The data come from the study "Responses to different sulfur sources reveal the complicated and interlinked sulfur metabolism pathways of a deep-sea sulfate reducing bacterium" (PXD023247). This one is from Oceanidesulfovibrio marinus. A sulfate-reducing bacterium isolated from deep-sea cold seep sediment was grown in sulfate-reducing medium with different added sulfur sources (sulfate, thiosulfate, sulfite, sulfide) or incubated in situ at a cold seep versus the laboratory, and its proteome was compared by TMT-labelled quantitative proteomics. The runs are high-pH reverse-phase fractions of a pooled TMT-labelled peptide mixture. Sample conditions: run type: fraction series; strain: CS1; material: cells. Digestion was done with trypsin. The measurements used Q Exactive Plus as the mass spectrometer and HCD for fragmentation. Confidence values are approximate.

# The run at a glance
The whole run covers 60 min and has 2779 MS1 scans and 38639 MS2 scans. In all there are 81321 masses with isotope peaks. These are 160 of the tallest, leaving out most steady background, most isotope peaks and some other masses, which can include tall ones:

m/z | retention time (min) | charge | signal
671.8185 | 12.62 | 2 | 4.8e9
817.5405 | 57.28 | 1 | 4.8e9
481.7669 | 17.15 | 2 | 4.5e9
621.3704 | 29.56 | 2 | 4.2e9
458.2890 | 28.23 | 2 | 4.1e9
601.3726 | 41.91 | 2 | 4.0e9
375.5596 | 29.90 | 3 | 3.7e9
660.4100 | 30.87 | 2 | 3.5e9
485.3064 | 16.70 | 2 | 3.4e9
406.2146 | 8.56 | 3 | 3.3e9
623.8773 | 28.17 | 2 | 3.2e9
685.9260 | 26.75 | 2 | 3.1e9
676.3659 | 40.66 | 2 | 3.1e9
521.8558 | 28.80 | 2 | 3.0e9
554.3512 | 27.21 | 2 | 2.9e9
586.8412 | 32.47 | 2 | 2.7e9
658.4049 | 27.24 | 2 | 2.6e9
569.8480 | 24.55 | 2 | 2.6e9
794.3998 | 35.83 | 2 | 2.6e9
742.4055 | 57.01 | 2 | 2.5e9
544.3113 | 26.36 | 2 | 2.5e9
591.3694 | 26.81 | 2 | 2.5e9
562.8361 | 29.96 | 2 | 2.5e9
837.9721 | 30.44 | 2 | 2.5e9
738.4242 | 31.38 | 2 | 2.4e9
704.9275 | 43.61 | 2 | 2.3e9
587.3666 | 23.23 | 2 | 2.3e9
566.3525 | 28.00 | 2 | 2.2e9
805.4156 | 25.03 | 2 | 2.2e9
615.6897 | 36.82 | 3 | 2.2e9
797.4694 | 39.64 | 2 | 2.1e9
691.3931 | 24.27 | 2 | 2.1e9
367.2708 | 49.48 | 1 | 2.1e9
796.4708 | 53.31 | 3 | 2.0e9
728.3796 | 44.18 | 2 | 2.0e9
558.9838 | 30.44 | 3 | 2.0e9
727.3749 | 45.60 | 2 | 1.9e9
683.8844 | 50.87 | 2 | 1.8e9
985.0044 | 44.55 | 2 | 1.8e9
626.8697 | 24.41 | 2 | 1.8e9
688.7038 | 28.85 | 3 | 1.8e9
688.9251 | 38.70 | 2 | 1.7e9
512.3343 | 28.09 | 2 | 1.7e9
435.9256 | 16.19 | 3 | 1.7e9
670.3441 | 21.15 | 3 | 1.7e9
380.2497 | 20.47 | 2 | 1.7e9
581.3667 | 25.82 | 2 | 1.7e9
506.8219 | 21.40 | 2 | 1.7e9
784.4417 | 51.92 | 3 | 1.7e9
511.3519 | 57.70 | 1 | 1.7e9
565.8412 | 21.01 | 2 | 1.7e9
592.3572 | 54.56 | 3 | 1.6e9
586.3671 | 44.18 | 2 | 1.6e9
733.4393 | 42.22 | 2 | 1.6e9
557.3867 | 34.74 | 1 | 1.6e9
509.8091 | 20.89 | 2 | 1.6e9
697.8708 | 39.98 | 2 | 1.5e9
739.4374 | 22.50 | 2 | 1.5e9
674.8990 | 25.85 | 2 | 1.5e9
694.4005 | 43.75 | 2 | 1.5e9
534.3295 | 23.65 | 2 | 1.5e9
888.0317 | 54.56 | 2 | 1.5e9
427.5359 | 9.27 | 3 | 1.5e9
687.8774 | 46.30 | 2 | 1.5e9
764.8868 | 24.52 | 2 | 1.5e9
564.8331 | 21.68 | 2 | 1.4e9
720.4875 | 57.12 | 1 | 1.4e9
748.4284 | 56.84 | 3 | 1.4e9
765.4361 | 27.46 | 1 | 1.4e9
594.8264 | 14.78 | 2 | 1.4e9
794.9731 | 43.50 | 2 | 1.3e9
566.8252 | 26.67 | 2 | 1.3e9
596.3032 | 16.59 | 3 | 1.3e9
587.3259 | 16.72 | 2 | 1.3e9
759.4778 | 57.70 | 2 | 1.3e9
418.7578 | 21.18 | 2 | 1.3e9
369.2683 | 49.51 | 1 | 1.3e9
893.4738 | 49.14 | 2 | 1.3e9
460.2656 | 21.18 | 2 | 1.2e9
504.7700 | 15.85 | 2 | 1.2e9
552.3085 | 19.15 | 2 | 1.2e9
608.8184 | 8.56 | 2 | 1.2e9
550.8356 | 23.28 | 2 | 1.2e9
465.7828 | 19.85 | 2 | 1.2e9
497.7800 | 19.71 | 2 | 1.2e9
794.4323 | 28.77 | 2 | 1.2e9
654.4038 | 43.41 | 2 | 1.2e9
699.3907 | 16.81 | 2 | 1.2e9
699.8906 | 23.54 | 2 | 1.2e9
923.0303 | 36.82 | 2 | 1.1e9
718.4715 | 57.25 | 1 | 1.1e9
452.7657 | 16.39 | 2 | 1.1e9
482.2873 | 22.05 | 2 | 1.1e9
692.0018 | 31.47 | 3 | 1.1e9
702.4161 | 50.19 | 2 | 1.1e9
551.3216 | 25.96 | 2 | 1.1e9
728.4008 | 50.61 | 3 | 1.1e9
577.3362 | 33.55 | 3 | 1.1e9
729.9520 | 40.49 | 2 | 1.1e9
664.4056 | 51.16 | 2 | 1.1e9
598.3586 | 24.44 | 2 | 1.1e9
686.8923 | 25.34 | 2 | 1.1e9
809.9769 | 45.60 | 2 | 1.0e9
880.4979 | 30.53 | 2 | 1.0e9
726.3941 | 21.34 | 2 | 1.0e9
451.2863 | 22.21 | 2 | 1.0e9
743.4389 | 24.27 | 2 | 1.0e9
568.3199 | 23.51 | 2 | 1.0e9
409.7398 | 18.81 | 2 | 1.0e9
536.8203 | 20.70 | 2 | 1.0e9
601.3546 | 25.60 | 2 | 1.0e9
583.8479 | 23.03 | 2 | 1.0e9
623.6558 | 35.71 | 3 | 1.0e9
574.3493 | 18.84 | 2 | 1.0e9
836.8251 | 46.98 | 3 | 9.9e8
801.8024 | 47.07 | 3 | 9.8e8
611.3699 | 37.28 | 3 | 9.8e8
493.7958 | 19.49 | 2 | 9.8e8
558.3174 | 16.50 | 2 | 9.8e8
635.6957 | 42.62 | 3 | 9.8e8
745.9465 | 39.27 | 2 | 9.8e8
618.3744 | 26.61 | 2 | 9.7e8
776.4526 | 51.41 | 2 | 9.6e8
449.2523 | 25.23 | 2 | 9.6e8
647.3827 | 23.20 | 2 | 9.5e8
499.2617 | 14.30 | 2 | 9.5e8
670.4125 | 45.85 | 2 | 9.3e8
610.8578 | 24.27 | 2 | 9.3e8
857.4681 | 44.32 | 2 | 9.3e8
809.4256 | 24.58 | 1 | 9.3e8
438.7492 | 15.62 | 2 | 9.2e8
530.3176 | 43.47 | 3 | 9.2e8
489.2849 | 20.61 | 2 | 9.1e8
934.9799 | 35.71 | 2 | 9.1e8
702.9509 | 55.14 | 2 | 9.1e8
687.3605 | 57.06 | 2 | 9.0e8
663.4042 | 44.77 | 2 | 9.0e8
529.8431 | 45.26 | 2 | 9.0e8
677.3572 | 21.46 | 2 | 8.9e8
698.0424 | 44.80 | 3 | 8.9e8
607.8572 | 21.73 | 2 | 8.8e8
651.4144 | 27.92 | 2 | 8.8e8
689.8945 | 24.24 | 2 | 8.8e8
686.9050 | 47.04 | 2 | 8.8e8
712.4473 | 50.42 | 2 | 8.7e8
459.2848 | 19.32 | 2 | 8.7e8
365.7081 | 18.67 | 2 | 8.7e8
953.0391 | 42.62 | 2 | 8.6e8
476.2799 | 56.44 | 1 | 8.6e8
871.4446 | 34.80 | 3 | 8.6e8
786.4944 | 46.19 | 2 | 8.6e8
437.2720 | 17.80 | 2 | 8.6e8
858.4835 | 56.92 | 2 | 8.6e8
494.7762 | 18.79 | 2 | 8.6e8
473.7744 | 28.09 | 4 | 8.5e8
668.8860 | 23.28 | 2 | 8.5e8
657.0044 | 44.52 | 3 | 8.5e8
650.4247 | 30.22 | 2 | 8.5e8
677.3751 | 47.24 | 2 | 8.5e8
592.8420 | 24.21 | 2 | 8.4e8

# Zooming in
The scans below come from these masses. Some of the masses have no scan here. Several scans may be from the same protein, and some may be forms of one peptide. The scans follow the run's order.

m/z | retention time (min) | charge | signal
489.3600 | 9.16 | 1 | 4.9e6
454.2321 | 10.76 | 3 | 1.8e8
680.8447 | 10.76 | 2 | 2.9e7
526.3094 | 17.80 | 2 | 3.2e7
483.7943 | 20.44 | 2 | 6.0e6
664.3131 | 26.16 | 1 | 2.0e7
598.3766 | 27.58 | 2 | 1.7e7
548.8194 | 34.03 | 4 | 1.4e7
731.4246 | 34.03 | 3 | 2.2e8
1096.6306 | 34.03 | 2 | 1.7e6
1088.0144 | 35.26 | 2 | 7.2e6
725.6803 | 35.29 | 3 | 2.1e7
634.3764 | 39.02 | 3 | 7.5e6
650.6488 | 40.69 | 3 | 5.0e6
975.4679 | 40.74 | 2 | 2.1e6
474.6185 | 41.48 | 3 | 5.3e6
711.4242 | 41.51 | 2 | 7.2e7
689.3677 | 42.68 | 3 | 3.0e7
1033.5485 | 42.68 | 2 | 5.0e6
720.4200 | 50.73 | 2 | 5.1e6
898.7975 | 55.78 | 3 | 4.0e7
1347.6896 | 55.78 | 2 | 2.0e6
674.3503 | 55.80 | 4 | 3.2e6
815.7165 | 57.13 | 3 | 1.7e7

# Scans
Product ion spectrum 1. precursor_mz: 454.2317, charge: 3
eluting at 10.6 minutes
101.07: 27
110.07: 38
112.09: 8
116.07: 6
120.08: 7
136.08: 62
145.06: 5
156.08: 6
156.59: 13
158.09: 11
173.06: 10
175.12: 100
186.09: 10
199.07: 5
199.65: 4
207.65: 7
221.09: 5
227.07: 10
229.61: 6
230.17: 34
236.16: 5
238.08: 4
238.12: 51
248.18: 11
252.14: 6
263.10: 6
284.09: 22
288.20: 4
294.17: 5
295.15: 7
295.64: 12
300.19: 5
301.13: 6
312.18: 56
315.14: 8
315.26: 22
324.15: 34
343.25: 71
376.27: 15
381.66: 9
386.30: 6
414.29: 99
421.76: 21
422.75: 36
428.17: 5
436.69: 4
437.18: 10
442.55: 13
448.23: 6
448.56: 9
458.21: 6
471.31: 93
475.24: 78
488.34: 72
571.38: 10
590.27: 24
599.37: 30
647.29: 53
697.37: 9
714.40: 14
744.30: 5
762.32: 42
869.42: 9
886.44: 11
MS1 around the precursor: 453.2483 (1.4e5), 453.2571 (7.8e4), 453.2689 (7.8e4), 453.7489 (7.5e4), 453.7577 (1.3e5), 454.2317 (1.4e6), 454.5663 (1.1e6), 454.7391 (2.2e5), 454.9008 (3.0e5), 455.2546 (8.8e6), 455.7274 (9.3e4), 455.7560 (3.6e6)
Labelled peaks:
101.07 immonium Q
110.07 immonium H
112.09 immonium R-NH3
136.08 immonium Y
145.06 int. DG-CO
156.59 y2++
158.09 y1-NH3
173.06 int. DG
175.12 y1
186.09 int. GQ
229.61 y3-NH3++
230.17 cleaved tag
238.12 y3++
294.17 y2-H2O
295.15 y2-NH3
295.64 y4++
301.13 int. YH
312.18 y2
315.14 y5-H2O++
315.26 a1
324.15 y5++
343.25 b1
381.66 y6++
386.30 a2
414.29 b2
436.69 y7-H2O++
437.18 y7-NH3++
448.23 precursor-H2O+++
448.56 precursor-NH3+++
458.21 y3-NH3
471.31 b3
475.24 y3
571.38 a4
590.27 y4
599.37 b4
647.29 y5
697.37 b5-NH3
714.40 b5
744.30 y6-H2O
762.32 y6
869.42 b7-NH3
886.44 b7
Hits: {"(tmt)-IAGQDGDYHR": "almost certain"}

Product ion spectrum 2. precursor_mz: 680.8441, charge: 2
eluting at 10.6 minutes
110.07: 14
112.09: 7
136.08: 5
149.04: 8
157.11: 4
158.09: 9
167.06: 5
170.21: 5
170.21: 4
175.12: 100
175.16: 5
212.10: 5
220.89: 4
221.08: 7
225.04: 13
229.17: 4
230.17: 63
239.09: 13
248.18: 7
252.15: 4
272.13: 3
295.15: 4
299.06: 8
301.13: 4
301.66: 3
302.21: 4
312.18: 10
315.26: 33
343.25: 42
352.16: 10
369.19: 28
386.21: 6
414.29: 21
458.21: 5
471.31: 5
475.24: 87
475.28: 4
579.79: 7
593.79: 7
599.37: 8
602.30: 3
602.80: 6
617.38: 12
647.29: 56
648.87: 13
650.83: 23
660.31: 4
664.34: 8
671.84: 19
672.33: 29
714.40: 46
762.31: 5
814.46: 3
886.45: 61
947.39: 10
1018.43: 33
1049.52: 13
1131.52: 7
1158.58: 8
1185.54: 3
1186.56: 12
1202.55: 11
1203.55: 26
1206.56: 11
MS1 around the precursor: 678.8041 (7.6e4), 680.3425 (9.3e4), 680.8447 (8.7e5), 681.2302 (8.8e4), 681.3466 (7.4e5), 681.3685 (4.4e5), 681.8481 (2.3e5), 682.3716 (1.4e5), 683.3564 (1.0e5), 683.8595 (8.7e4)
Same neutral mass as scan 1, in a different charge state and at about the same time. Recurring here: that scan's b4, b5, b7, y1, y2, y3, y5 and y6.
Labelled peaks:
110.07 immonium H
112.09 immonium R-NH3
136.08 immonium Y
157.11 y1-H2O
158.09 y1-NH3
175.12 y1
230.17 cleaved tag
295.15 y2-NH3
301.13 int. YH
312.18 y2
315.26 a1
343.25 b1
414.29 b2
458.21 y3-NH3
471.31 b3
475.24 y3
593.79 b9++
599.37 b4
647.29 y5
671.84 precursor-H2O++
672.33 precursor-NH3++
714.40 b5
762.31 y6
886.45 b7
947.39 y8
1018.43 y9
1049.52 b8
1158.58 a9
1186.56 b9
Hits: {"(tmt)-IAGQDGDYHR": "almost certain"}

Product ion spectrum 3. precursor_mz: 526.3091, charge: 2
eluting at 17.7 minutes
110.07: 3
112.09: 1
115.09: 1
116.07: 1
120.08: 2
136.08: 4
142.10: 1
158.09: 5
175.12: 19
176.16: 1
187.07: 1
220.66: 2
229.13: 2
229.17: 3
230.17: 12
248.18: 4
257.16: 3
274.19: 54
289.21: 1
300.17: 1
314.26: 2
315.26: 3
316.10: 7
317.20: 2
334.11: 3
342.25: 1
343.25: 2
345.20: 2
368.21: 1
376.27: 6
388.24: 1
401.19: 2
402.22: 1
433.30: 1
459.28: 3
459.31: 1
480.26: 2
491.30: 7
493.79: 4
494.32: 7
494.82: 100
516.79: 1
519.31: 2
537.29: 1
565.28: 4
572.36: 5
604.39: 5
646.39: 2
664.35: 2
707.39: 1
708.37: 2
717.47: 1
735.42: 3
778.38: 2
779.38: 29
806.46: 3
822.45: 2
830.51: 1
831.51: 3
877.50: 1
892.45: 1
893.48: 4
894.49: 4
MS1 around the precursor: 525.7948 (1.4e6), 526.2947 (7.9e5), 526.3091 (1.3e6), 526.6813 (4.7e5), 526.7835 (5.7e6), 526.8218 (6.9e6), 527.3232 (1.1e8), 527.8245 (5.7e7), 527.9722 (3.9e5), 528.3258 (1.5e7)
Labelled peaks:
112.09 immonium R-NH3
136.08 immonium Y
158.09 y1-NH3
175.12 y1
229.13 y2-NH3
230.17 cleaved tag
289.21 a1
300.17 y3-NH3
317.20 b1
368.21 y7++
388.24 b2
459.28 b3
572.36 b4
735.42 b5
806.46 b6
877.50 b7
Hits: {"(tmt)-SAAIYAAR": "almost certain"}

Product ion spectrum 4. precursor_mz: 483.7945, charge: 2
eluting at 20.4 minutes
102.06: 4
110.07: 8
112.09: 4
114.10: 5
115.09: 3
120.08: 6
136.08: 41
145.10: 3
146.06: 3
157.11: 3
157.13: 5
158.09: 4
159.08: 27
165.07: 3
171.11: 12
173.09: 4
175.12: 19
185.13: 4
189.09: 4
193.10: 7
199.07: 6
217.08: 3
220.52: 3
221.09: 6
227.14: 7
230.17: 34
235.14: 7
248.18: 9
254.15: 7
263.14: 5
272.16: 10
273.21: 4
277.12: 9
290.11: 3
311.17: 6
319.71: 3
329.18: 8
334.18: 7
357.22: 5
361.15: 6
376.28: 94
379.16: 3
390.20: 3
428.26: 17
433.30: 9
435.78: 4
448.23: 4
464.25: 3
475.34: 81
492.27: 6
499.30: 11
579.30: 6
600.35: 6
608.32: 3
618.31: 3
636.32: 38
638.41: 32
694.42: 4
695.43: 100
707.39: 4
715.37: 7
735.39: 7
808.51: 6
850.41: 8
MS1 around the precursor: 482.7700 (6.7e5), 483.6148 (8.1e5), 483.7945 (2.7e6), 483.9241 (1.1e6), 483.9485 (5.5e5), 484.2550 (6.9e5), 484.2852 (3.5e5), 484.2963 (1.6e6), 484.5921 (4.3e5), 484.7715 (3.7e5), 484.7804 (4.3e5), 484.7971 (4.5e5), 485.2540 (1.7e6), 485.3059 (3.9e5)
Labelled peaks:
136.08 immonium Y
157.13 int. AI-CO
159.08 b2
171.11 int. IG
185.13 int. AI
193.10 int. GY-CO
221.09 int. GY
230.17 cleaved tag
235.14 int. YV-CO
254.15 b3-H2O
263.14 int. YV
272.16 b3
311.17 b4-H2O
329.18 b4
334.18 int. IGY
376.28 y1
475.34 y2
638.41 y3
695.43 y4
808.51 y5
Hits: {"SAIGYVK(tmt)": "almost certain"}

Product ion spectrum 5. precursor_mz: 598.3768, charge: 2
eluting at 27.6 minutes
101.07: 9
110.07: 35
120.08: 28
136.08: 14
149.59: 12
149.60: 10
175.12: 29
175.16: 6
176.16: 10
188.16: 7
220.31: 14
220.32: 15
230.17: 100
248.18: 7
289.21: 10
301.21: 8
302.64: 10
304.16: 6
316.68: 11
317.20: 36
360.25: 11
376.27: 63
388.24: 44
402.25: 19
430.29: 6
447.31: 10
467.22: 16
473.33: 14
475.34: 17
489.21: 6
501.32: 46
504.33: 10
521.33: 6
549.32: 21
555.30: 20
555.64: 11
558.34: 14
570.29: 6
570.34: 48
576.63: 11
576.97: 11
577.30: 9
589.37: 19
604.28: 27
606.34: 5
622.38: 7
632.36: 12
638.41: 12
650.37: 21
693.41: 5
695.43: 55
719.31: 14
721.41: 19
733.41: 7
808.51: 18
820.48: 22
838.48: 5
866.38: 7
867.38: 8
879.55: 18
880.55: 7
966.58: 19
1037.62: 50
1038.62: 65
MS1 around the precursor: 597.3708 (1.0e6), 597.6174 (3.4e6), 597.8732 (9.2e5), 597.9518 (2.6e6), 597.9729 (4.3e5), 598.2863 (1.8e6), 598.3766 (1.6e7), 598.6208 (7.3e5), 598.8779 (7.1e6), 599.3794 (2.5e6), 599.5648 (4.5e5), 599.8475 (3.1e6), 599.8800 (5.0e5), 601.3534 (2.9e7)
Compared with scan 4, this peptide measures about 229.16 Da heavier. Shared peaks include scan 4's y1, y2, y3, y4 and y5. Moved by the same mass: that scan's b2 to 388.24, b3 to 501.32, b4 to 558.34.
Labelled peaks:
136.08 immonium Y
230.17 cleaved tag
289.21 a1
317.20 b1
360.25 a2
376.27 y1
388.24 b2
473.33 a3
475.34 y2
501.32 b3
558.34 b4
589.37 precursor-H2O++
638.41 y3
693.41 a5
695.43 y4
721.41 b5
808.51 y5
820.48 b6
879.55 y6
Hits: {"(tmt)-SAIGYVK(tmt)": "almost certain"}
Apparently also in the isolation window: (tmt)-ATFTM(ox)QFDHYER/3 at m/z 597.62, with y1 175.12, y2 304.16, b2 402.25, y3 467.22, b3 549.32, y4 604.28, b4 650.37, y5 719.31, y6 866.38

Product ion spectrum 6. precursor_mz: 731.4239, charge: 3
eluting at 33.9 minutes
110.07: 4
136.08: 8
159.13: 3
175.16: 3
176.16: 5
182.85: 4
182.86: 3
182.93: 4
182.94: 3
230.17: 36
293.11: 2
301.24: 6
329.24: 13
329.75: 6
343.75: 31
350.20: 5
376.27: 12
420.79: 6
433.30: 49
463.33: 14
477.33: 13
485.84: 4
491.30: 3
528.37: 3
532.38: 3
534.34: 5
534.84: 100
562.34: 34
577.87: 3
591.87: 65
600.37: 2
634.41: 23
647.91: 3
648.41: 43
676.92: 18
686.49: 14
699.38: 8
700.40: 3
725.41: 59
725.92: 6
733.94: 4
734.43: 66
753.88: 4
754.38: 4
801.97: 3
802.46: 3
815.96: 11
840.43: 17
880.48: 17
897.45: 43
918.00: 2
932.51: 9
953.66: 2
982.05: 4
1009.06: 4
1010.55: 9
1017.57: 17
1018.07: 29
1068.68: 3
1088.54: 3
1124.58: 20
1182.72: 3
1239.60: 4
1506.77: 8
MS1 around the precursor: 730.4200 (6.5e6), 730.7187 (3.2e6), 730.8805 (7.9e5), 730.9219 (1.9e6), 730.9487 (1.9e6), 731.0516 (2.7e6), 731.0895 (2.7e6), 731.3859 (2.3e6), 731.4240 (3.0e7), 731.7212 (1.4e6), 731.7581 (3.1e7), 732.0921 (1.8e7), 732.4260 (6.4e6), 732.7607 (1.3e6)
Labelled peaks:
136.08 immonium Y
230.17 cleaved tag
293.11 int. YE
301.24 a1
329.24 b1
343.75 b2++
376.27 y1
420.79 b4++
433.30 y2
477.33 b5++
534.84 b6++
562.34 y3
591.87 b7++
648.41 b8++
676.92 b9++
686.49 b2
725.41 y4
725.92 b10-NH3++
734.43 b10++
753.88 y12++
754.38 y12++ M+1
815.96 b11++
840.43 y5
880.48 b12++
897.45 y6
932.51 y13++
953.66 b5
1068.68 b6
1124.58 y8
1182.72 b7
1239.60 y9
1506.77 y12
Hits: {"(tmt)-VK(tmt)PGIDNLGDYEGK(tmt)": "almost certain"}

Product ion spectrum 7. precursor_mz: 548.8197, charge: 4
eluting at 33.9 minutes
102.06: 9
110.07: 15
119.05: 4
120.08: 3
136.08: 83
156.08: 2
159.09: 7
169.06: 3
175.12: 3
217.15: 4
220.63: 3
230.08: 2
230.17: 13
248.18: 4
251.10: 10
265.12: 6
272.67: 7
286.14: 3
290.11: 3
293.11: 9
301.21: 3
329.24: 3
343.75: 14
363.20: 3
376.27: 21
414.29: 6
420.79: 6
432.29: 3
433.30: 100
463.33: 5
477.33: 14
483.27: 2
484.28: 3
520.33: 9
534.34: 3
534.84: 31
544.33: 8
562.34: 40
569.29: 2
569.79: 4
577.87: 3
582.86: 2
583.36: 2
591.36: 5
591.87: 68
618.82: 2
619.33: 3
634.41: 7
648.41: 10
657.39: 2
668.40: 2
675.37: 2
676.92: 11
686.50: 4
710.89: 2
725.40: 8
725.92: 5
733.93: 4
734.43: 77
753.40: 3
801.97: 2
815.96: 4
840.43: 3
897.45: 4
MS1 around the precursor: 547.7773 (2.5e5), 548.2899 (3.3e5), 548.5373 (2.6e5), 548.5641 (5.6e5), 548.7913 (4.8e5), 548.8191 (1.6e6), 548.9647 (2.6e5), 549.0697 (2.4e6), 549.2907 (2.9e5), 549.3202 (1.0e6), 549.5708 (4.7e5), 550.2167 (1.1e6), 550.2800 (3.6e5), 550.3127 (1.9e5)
Same neutral mass as scan 6, at another charge and at about the same time. The peaks in common include that scan's b10++, b11++, y1, y2, y3, y4, y5 and y6.
Labelled peaks:
102.06 immonium E
136.08 immonium Y
217.15 y2++
230.08 int. DN
230.17 cleaved tag
265.12 int. YE-CO
272.67 y3-H2O++
286.14 int. GID
293.11 int. YE
329.24 b1
343.75 b2++
363.20 y4++
376.27 y1
420.79 b4++
433.30 y2
477.33 b5++
534.84 b6++
544.33 y3-H2O
562.34 y3
582.86 b7-H2O++
583.36 b7-NH3++
591.87 b7++
648.41 b8++
668.40 b9-NH3++
676.92 b9++
686.50 b2
725.40 y4
725.92 b10-NH3++
734.43 b10++
815.96 b11++
840.43 y5
897.45 y6
Hits: {"(tmt)-VK(tmt)PGIDNLGDYEGK(tmt)": "almost certain"}

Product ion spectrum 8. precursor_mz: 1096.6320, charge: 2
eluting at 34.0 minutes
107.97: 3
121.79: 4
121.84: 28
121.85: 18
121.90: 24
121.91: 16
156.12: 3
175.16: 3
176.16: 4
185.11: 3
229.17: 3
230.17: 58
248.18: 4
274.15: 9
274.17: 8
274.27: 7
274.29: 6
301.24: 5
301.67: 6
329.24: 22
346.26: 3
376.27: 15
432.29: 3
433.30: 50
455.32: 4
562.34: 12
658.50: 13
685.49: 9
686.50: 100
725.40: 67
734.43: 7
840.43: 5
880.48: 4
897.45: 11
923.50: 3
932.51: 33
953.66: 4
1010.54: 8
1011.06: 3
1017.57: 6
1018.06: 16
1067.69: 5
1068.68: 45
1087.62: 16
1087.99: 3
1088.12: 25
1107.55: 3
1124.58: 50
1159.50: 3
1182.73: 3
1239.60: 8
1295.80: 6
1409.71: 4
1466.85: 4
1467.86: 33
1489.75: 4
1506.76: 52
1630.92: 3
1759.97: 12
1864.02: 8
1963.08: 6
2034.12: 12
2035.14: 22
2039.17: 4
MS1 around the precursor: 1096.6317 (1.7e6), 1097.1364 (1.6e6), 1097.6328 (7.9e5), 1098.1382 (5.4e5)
Same neutral mass as scan 7, in a different charge state and at about the same time. Shared peaks include scan 7's b2, b10++, y1, y2, y3, y4, y5 and y6.
Labelled peaks:
230.17 cleaved tag
301.24 a1
329.24 b1
376.27 y1
433.30 y2
455.32 int. K(tmt)P
562.34 y3
658.50 a2
686.50 b2
725.40 y4
734.43 b10++
840.43 y5
880.48 b12++
897.45 y6
923.50 y13-H2O++
932.51 y13++
953.66 b5
1010.54 y7
1068.68 b6
1087.62 precursor-H2O++
1088.12 precursor-NH3++
1107.55 y8-NH3
1124.58 y8
1182.73 b7
1239.60 y9
1295.80 b8
1409.71 y11
1467.86 b10
1506.76 y12
1630.92 b11
1759.97 b12
1864.02 y13
Hits: {"(tmt)-VK(tmt)PGIDNLGDYEGK(tmt)": "almost certain"}

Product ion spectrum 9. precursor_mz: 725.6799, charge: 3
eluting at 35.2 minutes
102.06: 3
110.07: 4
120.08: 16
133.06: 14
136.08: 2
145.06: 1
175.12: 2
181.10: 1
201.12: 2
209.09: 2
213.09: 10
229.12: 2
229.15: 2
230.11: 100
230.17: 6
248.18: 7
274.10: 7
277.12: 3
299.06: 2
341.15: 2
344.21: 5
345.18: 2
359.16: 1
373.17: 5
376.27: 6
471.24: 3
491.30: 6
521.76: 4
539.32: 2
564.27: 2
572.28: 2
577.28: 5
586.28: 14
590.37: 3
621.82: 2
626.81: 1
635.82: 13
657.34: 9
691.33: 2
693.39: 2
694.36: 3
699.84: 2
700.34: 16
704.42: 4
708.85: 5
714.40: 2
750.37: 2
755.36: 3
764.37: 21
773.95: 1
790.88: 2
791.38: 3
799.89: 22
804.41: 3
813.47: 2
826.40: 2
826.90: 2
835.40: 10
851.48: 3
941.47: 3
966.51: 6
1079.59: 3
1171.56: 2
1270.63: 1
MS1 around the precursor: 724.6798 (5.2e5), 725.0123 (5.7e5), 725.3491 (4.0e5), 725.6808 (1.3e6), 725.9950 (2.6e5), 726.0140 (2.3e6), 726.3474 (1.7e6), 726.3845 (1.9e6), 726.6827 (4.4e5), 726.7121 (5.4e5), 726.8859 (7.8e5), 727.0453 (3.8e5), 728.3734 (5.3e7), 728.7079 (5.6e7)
Labelled peaks:
102.06 immonium E
110.07 immonium H
120.08 immonium F
133.06 y1
201.12 int. EV-CO
213.09 y2-NH3
229.12 int. EV
230.11 y2
230.17 cleaved tag
277.12 int. FE
341.15 y3-H2O
344.21 b1
359.16 y3
471.24 b6++
521.76 b7++
577.28 b8-H2O++
586.28 b8++
626.81 b9-H2O++
635.82 b9++
657.34 b4
691.33 b10-H2O++
700.34 b10++
755.36 b11-H2O++
764.37 b11++
790.88 b12-H2O++
791.38 b12-NH3++
799.89 b12++
804.41 b5
826.40 b13-H2O++
826.90 b13-NH3++
835.40 b13++
941.47 b6
1171.56 b8
1270.63 b9
Hits: {"(tmt)-NPTDFHTEVEQAAFEPN": "almost certain"}

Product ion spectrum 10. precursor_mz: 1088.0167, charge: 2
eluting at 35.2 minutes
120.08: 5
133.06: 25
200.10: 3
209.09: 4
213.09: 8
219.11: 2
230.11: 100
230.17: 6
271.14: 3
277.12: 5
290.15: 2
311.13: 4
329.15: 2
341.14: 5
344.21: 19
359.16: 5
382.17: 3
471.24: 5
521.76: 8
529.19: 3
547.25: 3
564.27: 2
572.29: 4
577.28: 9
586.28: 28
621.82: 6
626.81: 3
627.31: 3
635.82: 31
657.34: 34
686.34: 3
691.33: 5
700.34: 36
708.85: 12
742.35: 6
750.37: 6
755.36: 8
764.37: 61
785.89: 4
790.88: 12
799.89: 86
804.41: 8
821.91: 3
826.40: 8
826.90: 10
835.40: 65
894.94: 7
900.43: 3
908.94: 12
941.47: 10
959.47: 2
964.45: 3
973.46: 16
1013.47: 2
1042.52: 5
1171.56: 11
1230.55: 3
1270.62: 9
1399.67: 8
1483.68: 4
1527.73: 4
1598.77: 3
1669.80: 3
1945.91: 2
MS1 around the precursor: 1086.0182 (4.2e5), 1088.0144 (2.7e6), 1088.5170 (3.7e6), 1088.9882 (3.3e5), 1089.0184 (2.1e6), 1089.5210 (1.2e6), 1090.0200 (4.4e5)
The same neutral mass as scan 9, in a different charge state and at about the same time. Recurring here: that scan's b9++, b10++, b11++, b12++, b13++, y1, y2 and y3.
Labelled peaks:
120.08 immonium F
133.06 y1
200.10 int. QA
213.09 y2-NH3
219.11 int. AF
230.11 y2
230.17 cleaved tag
271.14 int. QAA
277.12 int. FE
290.15 int. AAF
311.13 int. EQA-H2O
329.15 int. EQA
341.14 y3-H2O
344.21 b1
359.16 y3
577.28 b8-H2O++
586.28 b8++
626.81 b9-H2O++
627.31 b9-H2O++ M+1
635.82 b9++
657.34 b4
691.33 b10-H2O++
700.34 b10++
755.36 b11-H2O++
764.37 b11++
790.88 b12-H2O++
799.89 b12++
804.41 b5
826.40 b13-H2O++
826.90 b13-NH3++
835.40 b13++
900.43 b14-NH3++
908.94 b14++
941.47 b6
964.45 b15-H2O++
973.46 b15++
1013.47 b16-NH3++
1042.52 b7
1171.56 b8
1270.62 b9
1399.67 b10
1527.73 b11
1598.77 b12
1669.80 b13
1945.91 b15
Hits: {"(tmt)-NPTDFHTEVEQAAFEPN": "almost certain"}

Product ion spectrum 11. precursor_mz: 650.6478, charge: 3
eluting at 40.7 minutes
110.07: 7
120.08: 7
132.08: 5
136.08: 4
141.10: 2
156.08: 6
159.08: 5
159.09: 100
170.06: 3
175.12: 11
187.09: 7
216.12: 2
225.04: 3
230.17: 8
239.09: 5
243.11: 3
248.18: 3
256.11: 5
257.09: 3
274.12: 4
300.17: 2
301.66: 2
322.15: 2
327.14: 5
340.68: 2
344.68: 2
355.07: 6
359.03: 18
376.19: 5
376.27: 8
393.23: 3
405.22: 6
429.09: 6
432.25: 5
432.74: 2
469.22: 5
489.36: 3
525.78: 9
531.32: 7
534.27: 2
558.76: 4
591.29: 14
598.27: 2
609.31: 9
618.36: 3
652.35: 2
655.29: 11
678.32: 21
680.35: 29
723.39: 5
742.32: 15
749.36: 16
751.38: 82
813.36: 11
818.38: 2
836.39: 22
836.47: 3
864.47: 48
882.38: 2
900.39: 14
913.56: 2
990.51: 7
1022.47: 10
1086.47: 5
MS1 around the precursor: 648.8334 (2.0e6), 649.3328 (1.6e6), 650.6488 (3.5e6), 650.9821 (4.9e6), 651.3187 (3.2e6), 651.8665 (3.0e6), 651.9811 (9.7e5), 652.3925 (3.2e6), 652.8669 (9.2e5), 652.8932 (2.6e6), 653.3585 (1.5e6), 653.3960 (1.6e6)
Labelled peaks:
120.08 immonium F
136.08 immonium Y
159.08 int. SA
159.09 immonium W
175.12 y1
230.17 cleaved tag
256.11 int. WS-H2O
274.12 int. WS
300.17 int. IW
322.15 y2
393.23 b1
405.22 y3-CH4SO
469.22 y3
534.27 y4-CH4SO
591.29 y5-CH4SO
598.27 y4
609.31 b3
652.35 a4
655.29 y5
678.32 y6-CH4SO
680.35 b4
723.39 a5
742.32 y6
749.36 y7-CH4SO
751.38 b5
813.36 y7
836.39 y8-CH4SO
836.47 a6
864.47 b6
882.38 y8-H2O
900.39 y8
1022.47 y9-CH4SO
1086.47 y9
Hits: {"(tmt)-YSEAAIWSASGEFM(ox)R": "almost certain"}

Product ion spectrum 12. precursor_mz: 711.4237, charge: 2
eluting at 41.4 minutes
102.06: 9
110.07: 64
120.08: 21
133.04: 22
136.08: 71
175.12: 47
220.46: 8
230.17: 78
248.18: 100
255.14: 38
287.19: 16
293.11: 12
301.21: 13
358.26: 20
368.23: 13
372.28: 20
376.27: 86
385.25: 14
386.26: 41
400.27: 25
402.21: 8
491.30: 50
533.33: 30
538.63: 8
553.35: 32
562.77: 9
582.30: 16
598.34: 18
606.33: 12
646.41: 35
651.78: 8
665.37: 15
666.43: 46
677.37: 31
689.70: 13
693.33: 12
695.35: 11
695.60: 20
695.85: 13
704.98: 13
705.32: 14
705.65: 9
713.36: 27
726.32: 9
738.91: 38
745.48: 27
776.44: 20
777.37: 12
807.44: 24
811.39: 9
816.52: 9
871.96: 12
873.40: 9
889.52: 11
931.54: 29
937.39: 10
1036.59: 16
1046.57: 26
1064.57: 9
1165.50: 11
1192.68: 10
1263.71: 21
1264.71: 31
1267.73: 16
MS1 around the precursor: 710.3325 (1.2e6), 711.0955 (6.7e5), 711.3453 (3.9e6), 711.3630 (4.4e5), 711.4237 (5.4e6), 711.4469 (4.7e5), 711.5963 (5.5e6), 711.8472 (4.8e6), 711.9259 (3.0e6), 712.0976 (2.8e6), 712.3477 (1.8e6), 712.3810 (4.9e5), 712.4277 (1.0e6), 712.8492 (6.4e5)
Labelled peaks:
120.08 immonium F
230.17 cleaved tag
287.19 b1
358.26 a2
376.27 y1
386.26 b2
491.30 y2
533.33 b3
606.33 y3
646.41 b4
677.37 y4
745.48 b5
776.44 y5
816.52 b6
889.52 y6
931.54 b7
1036.59 y7
1046.57 b8
Hits: {"(tmt)-GVFLVADDK(tmt)": "almost certain"}

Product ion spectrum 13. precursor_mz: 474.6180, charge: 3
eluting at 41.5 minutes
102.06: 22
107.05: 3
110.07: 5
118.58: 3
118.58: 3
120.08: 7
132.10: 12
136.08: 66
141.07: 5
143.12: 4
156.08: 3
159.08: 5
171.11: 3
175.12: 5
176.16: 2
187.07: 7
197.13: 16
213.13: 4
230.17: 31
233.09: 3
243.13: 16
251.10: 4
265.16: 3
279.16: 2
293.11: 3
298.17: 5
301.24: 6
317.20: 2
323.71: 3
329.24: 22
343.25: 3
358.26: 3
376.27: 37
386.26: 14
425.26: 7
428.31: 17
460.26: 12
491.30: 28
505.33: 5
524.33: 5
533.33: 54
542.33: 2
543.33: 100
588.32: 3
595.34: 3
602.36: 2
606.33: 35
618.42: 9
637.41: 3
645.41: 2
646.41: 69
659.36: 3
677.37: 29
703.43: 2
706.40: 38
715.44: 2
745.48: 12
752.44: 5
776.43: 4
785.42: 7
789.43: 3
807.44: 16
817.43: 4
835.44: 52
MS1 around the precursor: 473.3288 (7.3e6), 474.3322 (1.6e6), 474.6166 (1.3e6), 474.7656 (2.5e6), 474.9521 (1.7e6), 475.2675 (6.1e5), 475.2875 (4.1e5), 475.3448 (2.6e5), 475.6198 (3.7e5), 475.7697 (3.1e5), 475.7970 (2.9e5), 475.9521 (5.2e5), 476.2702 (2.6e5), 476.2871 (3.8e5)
Same neutral mass as scan 12, at another charge and at about the same time. Shared peaks include that scan's b3, b4, b5, y1, y2, y3, y4 and y5.
Labelled peaks:
120.08 immonium F
230.17 cleaved tag
358.26 a2
376.27 y1
386.26 b2
491.30 y2
505.33 a3
533.33 b3
588.32 y3-H2O
606.33 y3
618.42 a4
646.41 b4
659.36 y4-H2O
677.37 y4
745.48 b5
776.43 y5
Hits: {"(tmt)-GVFLVADDK(tmt)": "almost certain"}

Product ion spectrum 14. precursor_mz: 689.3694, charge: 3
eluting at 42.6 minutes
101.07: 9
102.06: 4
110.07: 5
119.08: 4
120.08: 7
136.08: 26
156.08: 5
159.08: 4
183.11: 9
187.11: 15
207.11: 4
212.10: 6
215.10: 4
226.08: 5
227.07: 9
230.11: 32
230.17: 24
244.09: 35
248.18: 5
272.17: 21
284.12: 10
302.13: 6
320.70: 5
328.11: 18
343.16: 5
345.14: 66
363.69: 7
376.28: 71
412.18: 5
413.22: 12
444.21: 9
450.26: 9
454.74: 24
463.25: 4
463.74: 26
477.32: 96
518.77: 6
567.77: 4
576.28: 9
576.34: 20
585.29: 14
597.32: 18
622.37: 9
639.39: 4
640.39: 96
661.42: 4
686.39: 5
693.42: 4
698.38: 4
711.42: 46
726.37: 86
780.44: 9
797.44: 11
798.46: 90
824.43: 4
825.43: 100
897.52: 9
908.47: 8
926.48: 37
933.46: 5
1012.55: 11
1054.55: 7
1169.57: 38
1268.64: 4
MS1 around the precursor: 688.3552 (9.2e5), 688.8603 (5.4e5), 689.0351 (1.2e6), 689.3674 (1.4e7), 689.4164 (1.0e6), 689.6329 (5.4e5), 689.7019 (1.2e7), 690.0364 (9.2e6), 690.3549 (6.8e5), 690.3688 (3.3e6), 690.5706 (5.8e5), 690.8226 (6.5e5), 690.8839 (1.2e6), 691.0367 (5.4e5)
Labelled peaks:
101.07 immonium Q
102.06 immonium E
120.08 immonium F
136.08 immonium Y
159.08 int. SA
187.11 int. VS
212.10 int. TQ-H2O
215.10 int. DV
230.11 int. TQ
230.17 cleaved tag
244.09 int. QD
284.12 int. DVS-H2O
302.13 int. DVS
320.70 y3++
343.16 int. QDV
345.14 int. TQD
376.28 y1
444.21 int. VTQD
450.26 b2
477.32 y2
597.32 b3
622.37 y3-H2O
640.39 y3
693.42 y4-H2O
698.38 a4
711.42 y4
726.37 b4
780.44 y5-H2O
797.44 a5
798.46 y5
825.43 b5
897.52 y6
908.47 b6-H2O
926.48 b6
1012.55 y7
1054.55 b7
1169.57 b8
1268.64 b9
Hits: {"(tmt)-GYFEVTQDVSAYTK(tmt)": "almost certain"}

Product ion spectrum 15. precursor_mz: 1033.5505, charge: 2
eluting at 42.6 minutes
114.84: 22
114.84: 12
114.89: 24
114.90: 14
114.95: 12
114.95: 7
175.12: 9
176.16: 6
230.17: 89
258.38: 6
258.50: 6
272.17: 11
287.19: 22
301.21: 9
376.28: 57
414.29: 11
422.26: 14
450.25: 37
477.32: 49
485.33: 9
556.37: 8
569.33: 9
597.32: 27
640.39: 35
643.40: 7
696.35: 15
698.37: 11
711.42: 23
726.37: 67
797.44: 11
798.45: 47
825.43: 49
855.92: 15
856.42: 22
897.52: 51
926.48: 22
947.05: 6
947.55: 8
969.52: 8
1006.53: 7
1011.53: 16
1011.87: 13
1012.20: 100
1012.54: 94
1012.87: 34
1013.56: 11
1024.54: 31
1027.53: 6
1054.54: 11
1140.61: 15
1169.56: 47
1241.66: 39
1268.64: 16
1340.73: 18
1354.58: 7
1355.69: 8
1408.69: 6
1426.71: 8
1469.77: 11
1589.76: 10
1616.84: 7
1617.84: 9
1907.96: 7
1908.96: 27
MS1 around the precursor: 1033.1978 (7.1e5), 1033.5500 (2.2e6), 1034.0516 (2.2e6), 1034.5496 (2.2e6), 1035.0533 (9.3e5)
Same neutral mass as scan 14, at another charge and at about the same time. The peaks in common include scan 14's b8, b9, y1, y2, y3, y4, y5 and y6.
Labelled peaks:
230.17 cleaved tag
287.19 b1
376.28 y1
422.26 a2
450.25 b2
477.32 y2
569.33 a3
597.32 b3
640.39 y3
698.37 a4
711.42 y4
726.37 b4
797.44 a5
798.45 y5
825.43 b5
897.52 y6
926.48 b6
1024.54 precursor-H2O++
1054.54 b7
1140.61 y8
1169.56 b8
1241.66 y9
1268.64 b9
1340.73 y10
1408.69 b11-H2O
1426.71 b11
1469.77 y11
1589.76 b12
1616.84 y12
1617.84 y12 M+1
Hits: {"(tmt)-GYFEVTQDVSAYTK(tmt)": "almost certain"}

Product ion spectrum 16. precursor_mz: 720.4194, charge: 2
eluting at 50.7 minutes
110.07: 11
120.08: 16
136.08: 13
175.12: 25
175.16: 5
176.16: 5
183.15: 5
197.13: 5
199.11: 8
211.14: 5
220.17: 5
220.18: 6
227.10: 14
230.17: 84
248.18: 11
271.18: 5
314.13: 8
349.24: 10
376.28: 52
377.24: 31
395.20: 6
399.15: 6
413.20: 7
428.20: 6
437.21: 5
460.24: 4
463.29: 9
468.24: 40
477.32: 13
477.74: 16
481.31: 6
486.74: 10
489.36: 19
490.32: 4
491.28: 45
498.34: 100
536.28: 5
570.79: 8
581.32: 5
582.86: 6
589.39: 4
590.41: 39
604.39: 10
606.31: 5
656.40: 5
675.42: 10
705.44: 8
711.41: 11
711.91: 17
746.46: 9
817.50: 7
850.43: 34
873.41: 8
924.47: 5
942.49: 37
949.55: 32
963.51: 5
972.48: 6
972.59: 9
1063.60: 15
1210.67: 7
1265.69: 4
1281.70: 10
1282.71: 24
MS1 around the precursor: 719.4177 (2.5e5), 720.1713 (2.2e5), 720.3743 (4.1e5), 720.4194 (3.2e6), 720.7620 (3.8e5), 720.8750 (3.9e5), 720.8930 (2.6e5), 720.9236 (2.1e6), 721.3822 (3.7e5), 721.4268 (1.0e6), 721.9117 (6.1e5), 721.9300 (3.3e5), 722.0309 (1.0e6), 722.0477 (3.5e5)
Labelled peaks:
120.08 immonium F
230.17 cleaved tag
349.24 a1
376.28 y1
377.24 b1
463.29 a2
477.32 y2
491.28 b2
590.41 y3
705.44 y4
711.41 precursor-H2O++
711.91 precursor-NH3++
850.43 b5
949.55 y6
963.51 b6
1063.60 y7
Hits: {"(tmt)-FNPFDLTK(tmt)": "almost certain"}
Apparently also in the isolation window: (tmt)-NPDTDTVVSALAAADLK(tmt)/3 at m/z 720.40, with y2 489.36, y3 604.39, y4 675.42, y5 746.46, y6 817.50, b6 873.41, b7 972.48

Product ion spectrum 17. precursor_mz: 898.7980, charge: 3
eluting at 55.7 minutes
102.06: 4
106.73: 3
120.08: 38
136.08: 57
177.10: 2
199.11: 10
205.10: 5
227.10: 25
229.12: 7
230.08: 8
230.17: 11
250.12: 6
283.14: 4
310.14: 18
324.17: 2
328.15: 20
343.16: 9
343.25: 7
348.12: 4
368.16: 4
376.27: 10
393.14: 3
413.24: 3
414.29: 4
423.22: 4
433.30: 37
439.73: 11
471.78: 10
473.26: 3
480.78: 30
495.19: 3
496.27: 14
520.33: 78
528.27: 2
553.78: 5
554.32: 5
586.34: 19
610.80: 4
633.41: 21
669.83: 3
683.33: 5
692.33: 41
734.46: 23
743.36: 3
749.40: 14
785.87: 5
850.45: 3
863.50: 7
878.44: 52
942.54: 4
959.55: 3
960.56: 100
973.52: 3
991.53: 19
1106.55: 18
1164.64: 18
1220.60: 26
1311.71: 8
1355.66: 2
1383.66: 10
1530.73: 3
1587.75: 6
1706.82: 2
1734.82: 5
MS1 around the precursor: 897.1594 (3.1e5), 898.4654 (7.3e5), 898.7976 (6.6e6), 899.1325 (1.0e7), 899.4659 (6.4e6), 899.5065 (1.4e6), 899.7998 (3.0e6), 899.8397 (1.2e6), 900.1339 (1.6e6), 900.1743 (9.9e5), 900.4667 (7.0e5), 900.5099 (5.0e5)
Labelled peaks:
102.06 immonium E
120.08 immonium F
136.08 immonium Y
177.10 int. FG-CO
199.11 int. PE-CO
205.10 int. FG
227.10 int. PE
229.12 int. ID
230.08 int. DN
230.17 cleaved tag
310.14 int. PET-H2O
328.15 int. PET
343.16 int. IDN
343.25 b1
368.16 int. YFG
376.27 y1
393.14 int. DNY
414.29 b2
433.30 y2
471.78 y7-H2O++
480.78 y7++
520.33 y3
528.27 int. PETIS
554.32 y8++
586.34 b4
633.41 y4
734.46 y5
749.40 b5
850.45 a6
863.50 y6
878.44 b6
942.54 y7-H2O
960.56 y7
973.52 b7-H2O
991.53 b7
1106.55 b8
1164.64 y9
1220.60 b9
1311.71 y10
1355.66 a10
1383.66 b10
1530.73 b11
1587.75 b12
1706.82 a13
1734.82 b13
Hits: {"(tmt)-IAGDYEIDNYFGFPETISGK(tmt)": "almost certain"}

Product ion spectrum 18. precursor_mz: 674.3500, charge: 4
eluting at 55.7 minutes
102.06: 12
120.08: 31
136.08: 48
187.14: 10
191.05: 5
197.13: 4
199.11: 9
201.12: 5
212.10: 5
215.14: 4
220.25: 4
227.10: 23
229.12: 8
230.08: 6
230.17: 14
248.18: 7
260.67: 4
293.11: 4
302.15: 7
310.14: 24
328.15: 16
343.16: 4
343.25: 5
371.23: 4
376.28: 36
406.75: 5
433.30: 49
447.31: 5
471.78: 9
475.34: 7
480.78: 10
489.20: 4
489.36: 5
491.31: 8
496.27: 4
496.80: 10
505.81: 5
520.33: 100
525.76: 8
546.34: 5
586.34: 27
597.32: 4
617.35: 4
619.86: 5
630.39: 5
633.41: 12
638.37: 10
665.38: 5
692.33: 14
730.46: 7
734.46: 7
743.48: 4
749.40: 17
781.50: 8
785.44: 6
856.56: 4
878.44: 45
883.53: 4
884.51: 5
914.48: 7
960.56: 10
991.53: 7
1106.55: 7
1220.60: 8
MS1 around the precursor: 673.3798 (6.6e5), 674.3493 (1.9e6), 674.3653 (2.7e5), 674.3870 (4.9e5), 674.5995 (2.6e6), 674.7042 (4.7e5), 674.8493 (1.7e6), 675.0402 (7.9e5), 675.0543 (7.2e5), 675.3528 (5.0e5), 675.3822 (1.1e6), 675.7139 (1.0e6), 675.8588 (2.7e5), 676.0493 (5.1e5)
Same neutral mass as scan 17, in a different charge state and at about the same time. Shared peaks include scan 17's b9, y1, y2, y3, y4, y5, y7 and y7++.
Labelled peaks:
102.06 immonium E
120.08 immonium F
136.08 immonium Y
187.14 int. TI-CO
197.13 int. TI-H2O
199.11 int. PE-CO
201.12 int. IS
215.14 int. TI
227.10 int. PE
229.12 int. ID
230.08 int. DN
230.17 cleaved tag
260.67 y3++
293.11 int. YE
302.15 int. GFP
310.14 int. PET-H2O
328.15 int. PET
343.16 int. IDN
343.25 b1
376.28 y1
433.30 y2
471.78 y7-H2O++
480.78 y7++
520.33 y3
586.34 b4
633.41 y4
734.46 y5
749.40 b5
878.44 b6
960.56 y7
991.53 b7
1106.55 b8
1220.60 b9
Hits: {"(tmt)-IAGDYEIDNYFGFPETISGK(tmt)": "almost certain"}

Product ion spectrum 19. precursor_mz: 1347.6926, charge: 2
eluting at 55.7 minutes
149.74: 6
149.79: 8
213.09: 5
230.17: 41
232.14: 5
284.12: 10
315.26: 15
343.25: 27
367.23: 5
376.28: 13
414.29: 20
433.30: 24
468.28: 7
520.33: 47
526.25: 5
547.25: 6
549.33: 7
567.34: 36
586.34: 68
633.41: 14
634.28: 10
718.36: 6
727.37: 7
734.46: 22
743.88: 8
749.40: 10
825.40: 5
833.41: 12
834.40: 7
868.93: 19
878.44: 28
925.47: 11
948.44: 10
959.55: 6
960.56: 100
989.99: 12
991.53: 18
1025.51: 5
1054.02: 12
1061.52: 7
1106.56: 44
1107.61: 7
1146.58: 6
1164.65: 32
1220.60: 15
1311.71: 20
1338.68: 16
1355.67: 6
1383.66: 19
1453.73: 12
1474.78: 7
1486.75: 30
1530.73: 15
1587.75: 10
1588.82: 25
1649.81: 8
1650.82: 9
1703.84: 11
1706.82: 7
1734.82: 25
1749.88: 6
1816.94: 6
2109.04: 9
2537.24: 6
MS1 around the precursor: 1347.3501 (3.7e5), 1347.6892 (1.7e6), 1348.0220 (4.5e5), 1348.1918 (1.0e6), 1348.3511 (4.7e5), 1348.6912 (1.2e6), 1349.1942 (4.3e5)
Same neutral mass as scan 18, at another charge and at about the same time. Recurring here: scan 18's b8, b9, y1, y2, y3, y4, y5 and y7.
Labelled peaks:
230.17 cleaved tag
315.26 a1
343.25 b1
376.28 y1
414.29 b2
433.30 y2
520.33 y3
586.34 b4
633.41 y4
734.46 y5
749.40 b5
878.44 b6
960.56 y7
991.53 b7
1106.56 b8
1164.65 y9
1220.60 b9
1311.71 y10
1338.68 precursor-H2O++
1355.67 a10
1383.66 b10
1474.78 y11
1530.73 b11
1587.75 b12
1588.82 y12
1703.84 y13
1706.82 a13
1734.82 b13
1816.94 y14
2109.04 y16
Hits: {"(tmt)-IAGDYEIDNYFGFPETISGK(tmt)": "almost certain"}

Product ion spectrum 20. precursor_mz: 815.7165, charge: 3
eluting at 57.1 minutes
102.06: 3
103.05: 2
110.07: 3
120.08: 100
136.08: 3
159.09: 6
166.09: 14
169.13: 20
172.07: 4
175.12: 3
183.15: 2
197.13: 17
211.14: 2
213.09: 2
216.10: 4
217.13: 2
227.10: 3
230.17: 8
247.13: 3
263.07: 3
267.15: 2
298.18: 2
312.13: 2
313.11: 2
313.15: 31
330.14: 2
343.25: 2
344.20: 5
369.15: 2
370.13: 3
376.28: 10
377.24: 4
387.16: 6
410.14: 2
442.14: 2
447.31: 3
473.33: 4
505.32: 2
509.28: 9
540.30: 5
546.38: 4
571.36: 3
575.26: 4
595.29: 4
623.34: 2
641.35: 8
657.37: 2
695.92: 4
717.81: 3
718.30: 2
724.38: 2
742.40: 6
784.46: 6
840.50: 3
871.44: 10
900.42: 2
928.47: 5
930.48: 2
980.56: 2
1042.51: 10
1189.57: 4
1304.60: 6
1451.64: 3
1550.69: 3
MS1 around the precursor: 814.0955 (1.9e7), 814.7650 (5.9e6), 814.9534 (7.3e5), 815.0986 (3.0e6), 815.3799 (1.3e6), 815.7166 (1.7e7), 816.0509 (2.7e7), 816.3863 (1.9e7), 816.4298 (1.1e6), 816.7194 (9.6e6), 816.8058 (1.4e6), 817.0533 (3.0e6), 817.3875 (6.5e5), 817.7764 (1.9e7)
Labelled peaks:
102.06 immonium E
120.08 immonium F
136.08 immonium Y
166.09 y1
169.13 int. PV-CO
172.07 int. GN
197.13 int. PV
216.10 int. NT
230.17 cleaved tag
263.07 int. DM(ox)
298.18 int. TPV
312.13 int. NNT-H2O
313.15 y2
330.14 int. NNT
344.20 int. PVF
377.24 b1
387.16 int. GNNT
410.14 int. FDM(ox)
509.28 y4
540.30 b2
623.34 b3-H2O
641.35 b3
724.38 b4-H2O
742.40 b4
871.44 b5
928.47 b6
1042.51 b7
1189.57 b8
1304.60 b9
1451.64 b10
1550.69 b11
Hits: {"(tmt)-FYTTEGNFDM(ox)VGNNTPVFF": "almost certain"}

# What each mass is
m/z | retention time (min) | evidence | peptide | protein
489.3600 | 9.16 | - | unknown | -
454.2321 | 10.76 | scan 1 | (tmt)-IAGQDGDYHR | Catalase (A0ABX6NAH3)
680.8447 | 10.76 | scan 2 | (tmt)-IAGQDGDYHR | Catalase (A0ABX6NAH3)
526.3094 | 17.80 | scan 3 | (tmt)-SAAIYAAR | NAD(P)/FAD-dependent oxidoreductase (A0A6P1ZLX6)
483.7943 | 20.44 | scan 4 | SAIGYVK(tmt) | NAD(P)/FAD-dependent oxidoreductase (A0A6P1ZLX6)
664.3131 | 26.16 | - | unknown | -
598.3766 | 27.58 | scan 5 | (tmt)-SAIGYVK(tmt) | NAD(P)/FAD-dependent oxidoreductase (A0A6P1ZLX6)
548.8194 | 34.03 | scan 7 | (tmt)-VK(tmt)PGIDNLGDYEGK(tmt) | NAD(P)/FAD-dependent oxidoreductase (A0A6P1ZLX6)
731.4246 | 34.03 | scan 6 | (tmt)-VK(tmt)PGIDNLGDYEGK(tmt) | NAD(P)/FAD-dependent oxidoreductase (A0A6P1ZLX6)
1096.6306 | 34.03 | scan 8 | (tmt)-VK(tmt)PGIDNLGDYEGK(tmt) | NAD(P)/FAD-dependent oxidoreductase (A0A6P1ZLX6)
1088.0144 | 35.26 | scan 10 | (tmt)-NPTDFHTEVEQAAFEPN | Catalase (A0ABX6NAH3)
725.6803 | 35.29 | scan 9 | (tmt)-NPTDFHTEVEQAAFEPN | Catalase (A0ABX6NAH3)
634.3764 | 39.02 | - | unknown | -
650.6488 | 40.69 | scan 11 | (tmt)-YSEAAIWSASGEFM(ox)R | Catalase (A0ABX6NAH3)
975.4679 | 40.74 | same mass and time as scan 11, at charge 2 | (tmt)-YSEAAIWSASGEFM(ox)R | Catalase (A0ABX6NAH3)
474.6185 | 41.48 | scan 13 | (tmt)-GVFLVADDK(tmt) | NAD(P)/FAD-dependent oxidoreductase (A0A6P1ZLX6)
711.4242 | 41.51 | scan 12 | (tmt)-GVFLVADDK(tmt) | NAD(P)/FAD-dependent oxidoreductase (A0A6P1ZLX6)
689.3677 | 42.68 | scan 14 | (tmt)-GYFEVTQDVSAYTK(tmt) | Catalase (A0ABX6NAH3)
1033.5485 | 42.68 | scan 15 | (tmt)-GYFEVTQDVSAYTK(tmt) | Catalase (A0ABX6NAH3)
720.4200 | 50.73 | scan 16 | (tmt)-FNPFDLTK(tmt) | Catalase (A0ABX6NAH3)
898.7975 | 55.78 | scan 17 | (tmt)-IAGDYEIDNYFGFPETISGK(tmt) | NAD(P)/FAD-dependent oxidoreductase (A0A6P1ZLX6)
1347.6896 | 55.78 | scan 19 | (tmt)-IAGDYEIDNYFGFPETISGK(tmt) | NAD(P)/FAD-dependent oxidoreductase (A0A6P1ZLX6)
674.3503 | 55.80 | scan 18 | (tmt)-IAGDYEIDNYFGFPETISGK(tmt) | NAD(P)/FAD-dependent oxidoreductase (A0A6P1ZLX6)
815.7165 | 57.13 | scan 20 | (tmt)-FYTTEGNFDM(ox)VGNNTPVFF | Catalase (A0ABX6NAH3)

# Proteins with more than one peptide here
- Scans 1, 2, 9, 10, 11, 14, 15, 16 and 20: 6 peptides of Catalase (E8L03_01040, A0ABX6NAH3). These scans cover residues 64-77, 116-134, 233-242, 274-281, 301-317 and 396-410 of its 483 residues.
- Scans 3, 4, 5, 6, 7, 8, 12, 13, 17, 18 and 19: 5 peptides of NAD(P)/FAD-dependent oxidoreductase (DQK91_07095, A0A6P1ZLX6). These scans cover residues 17-24, 38-57, 113-126, 245-253 and 287-293 of its 302 residues.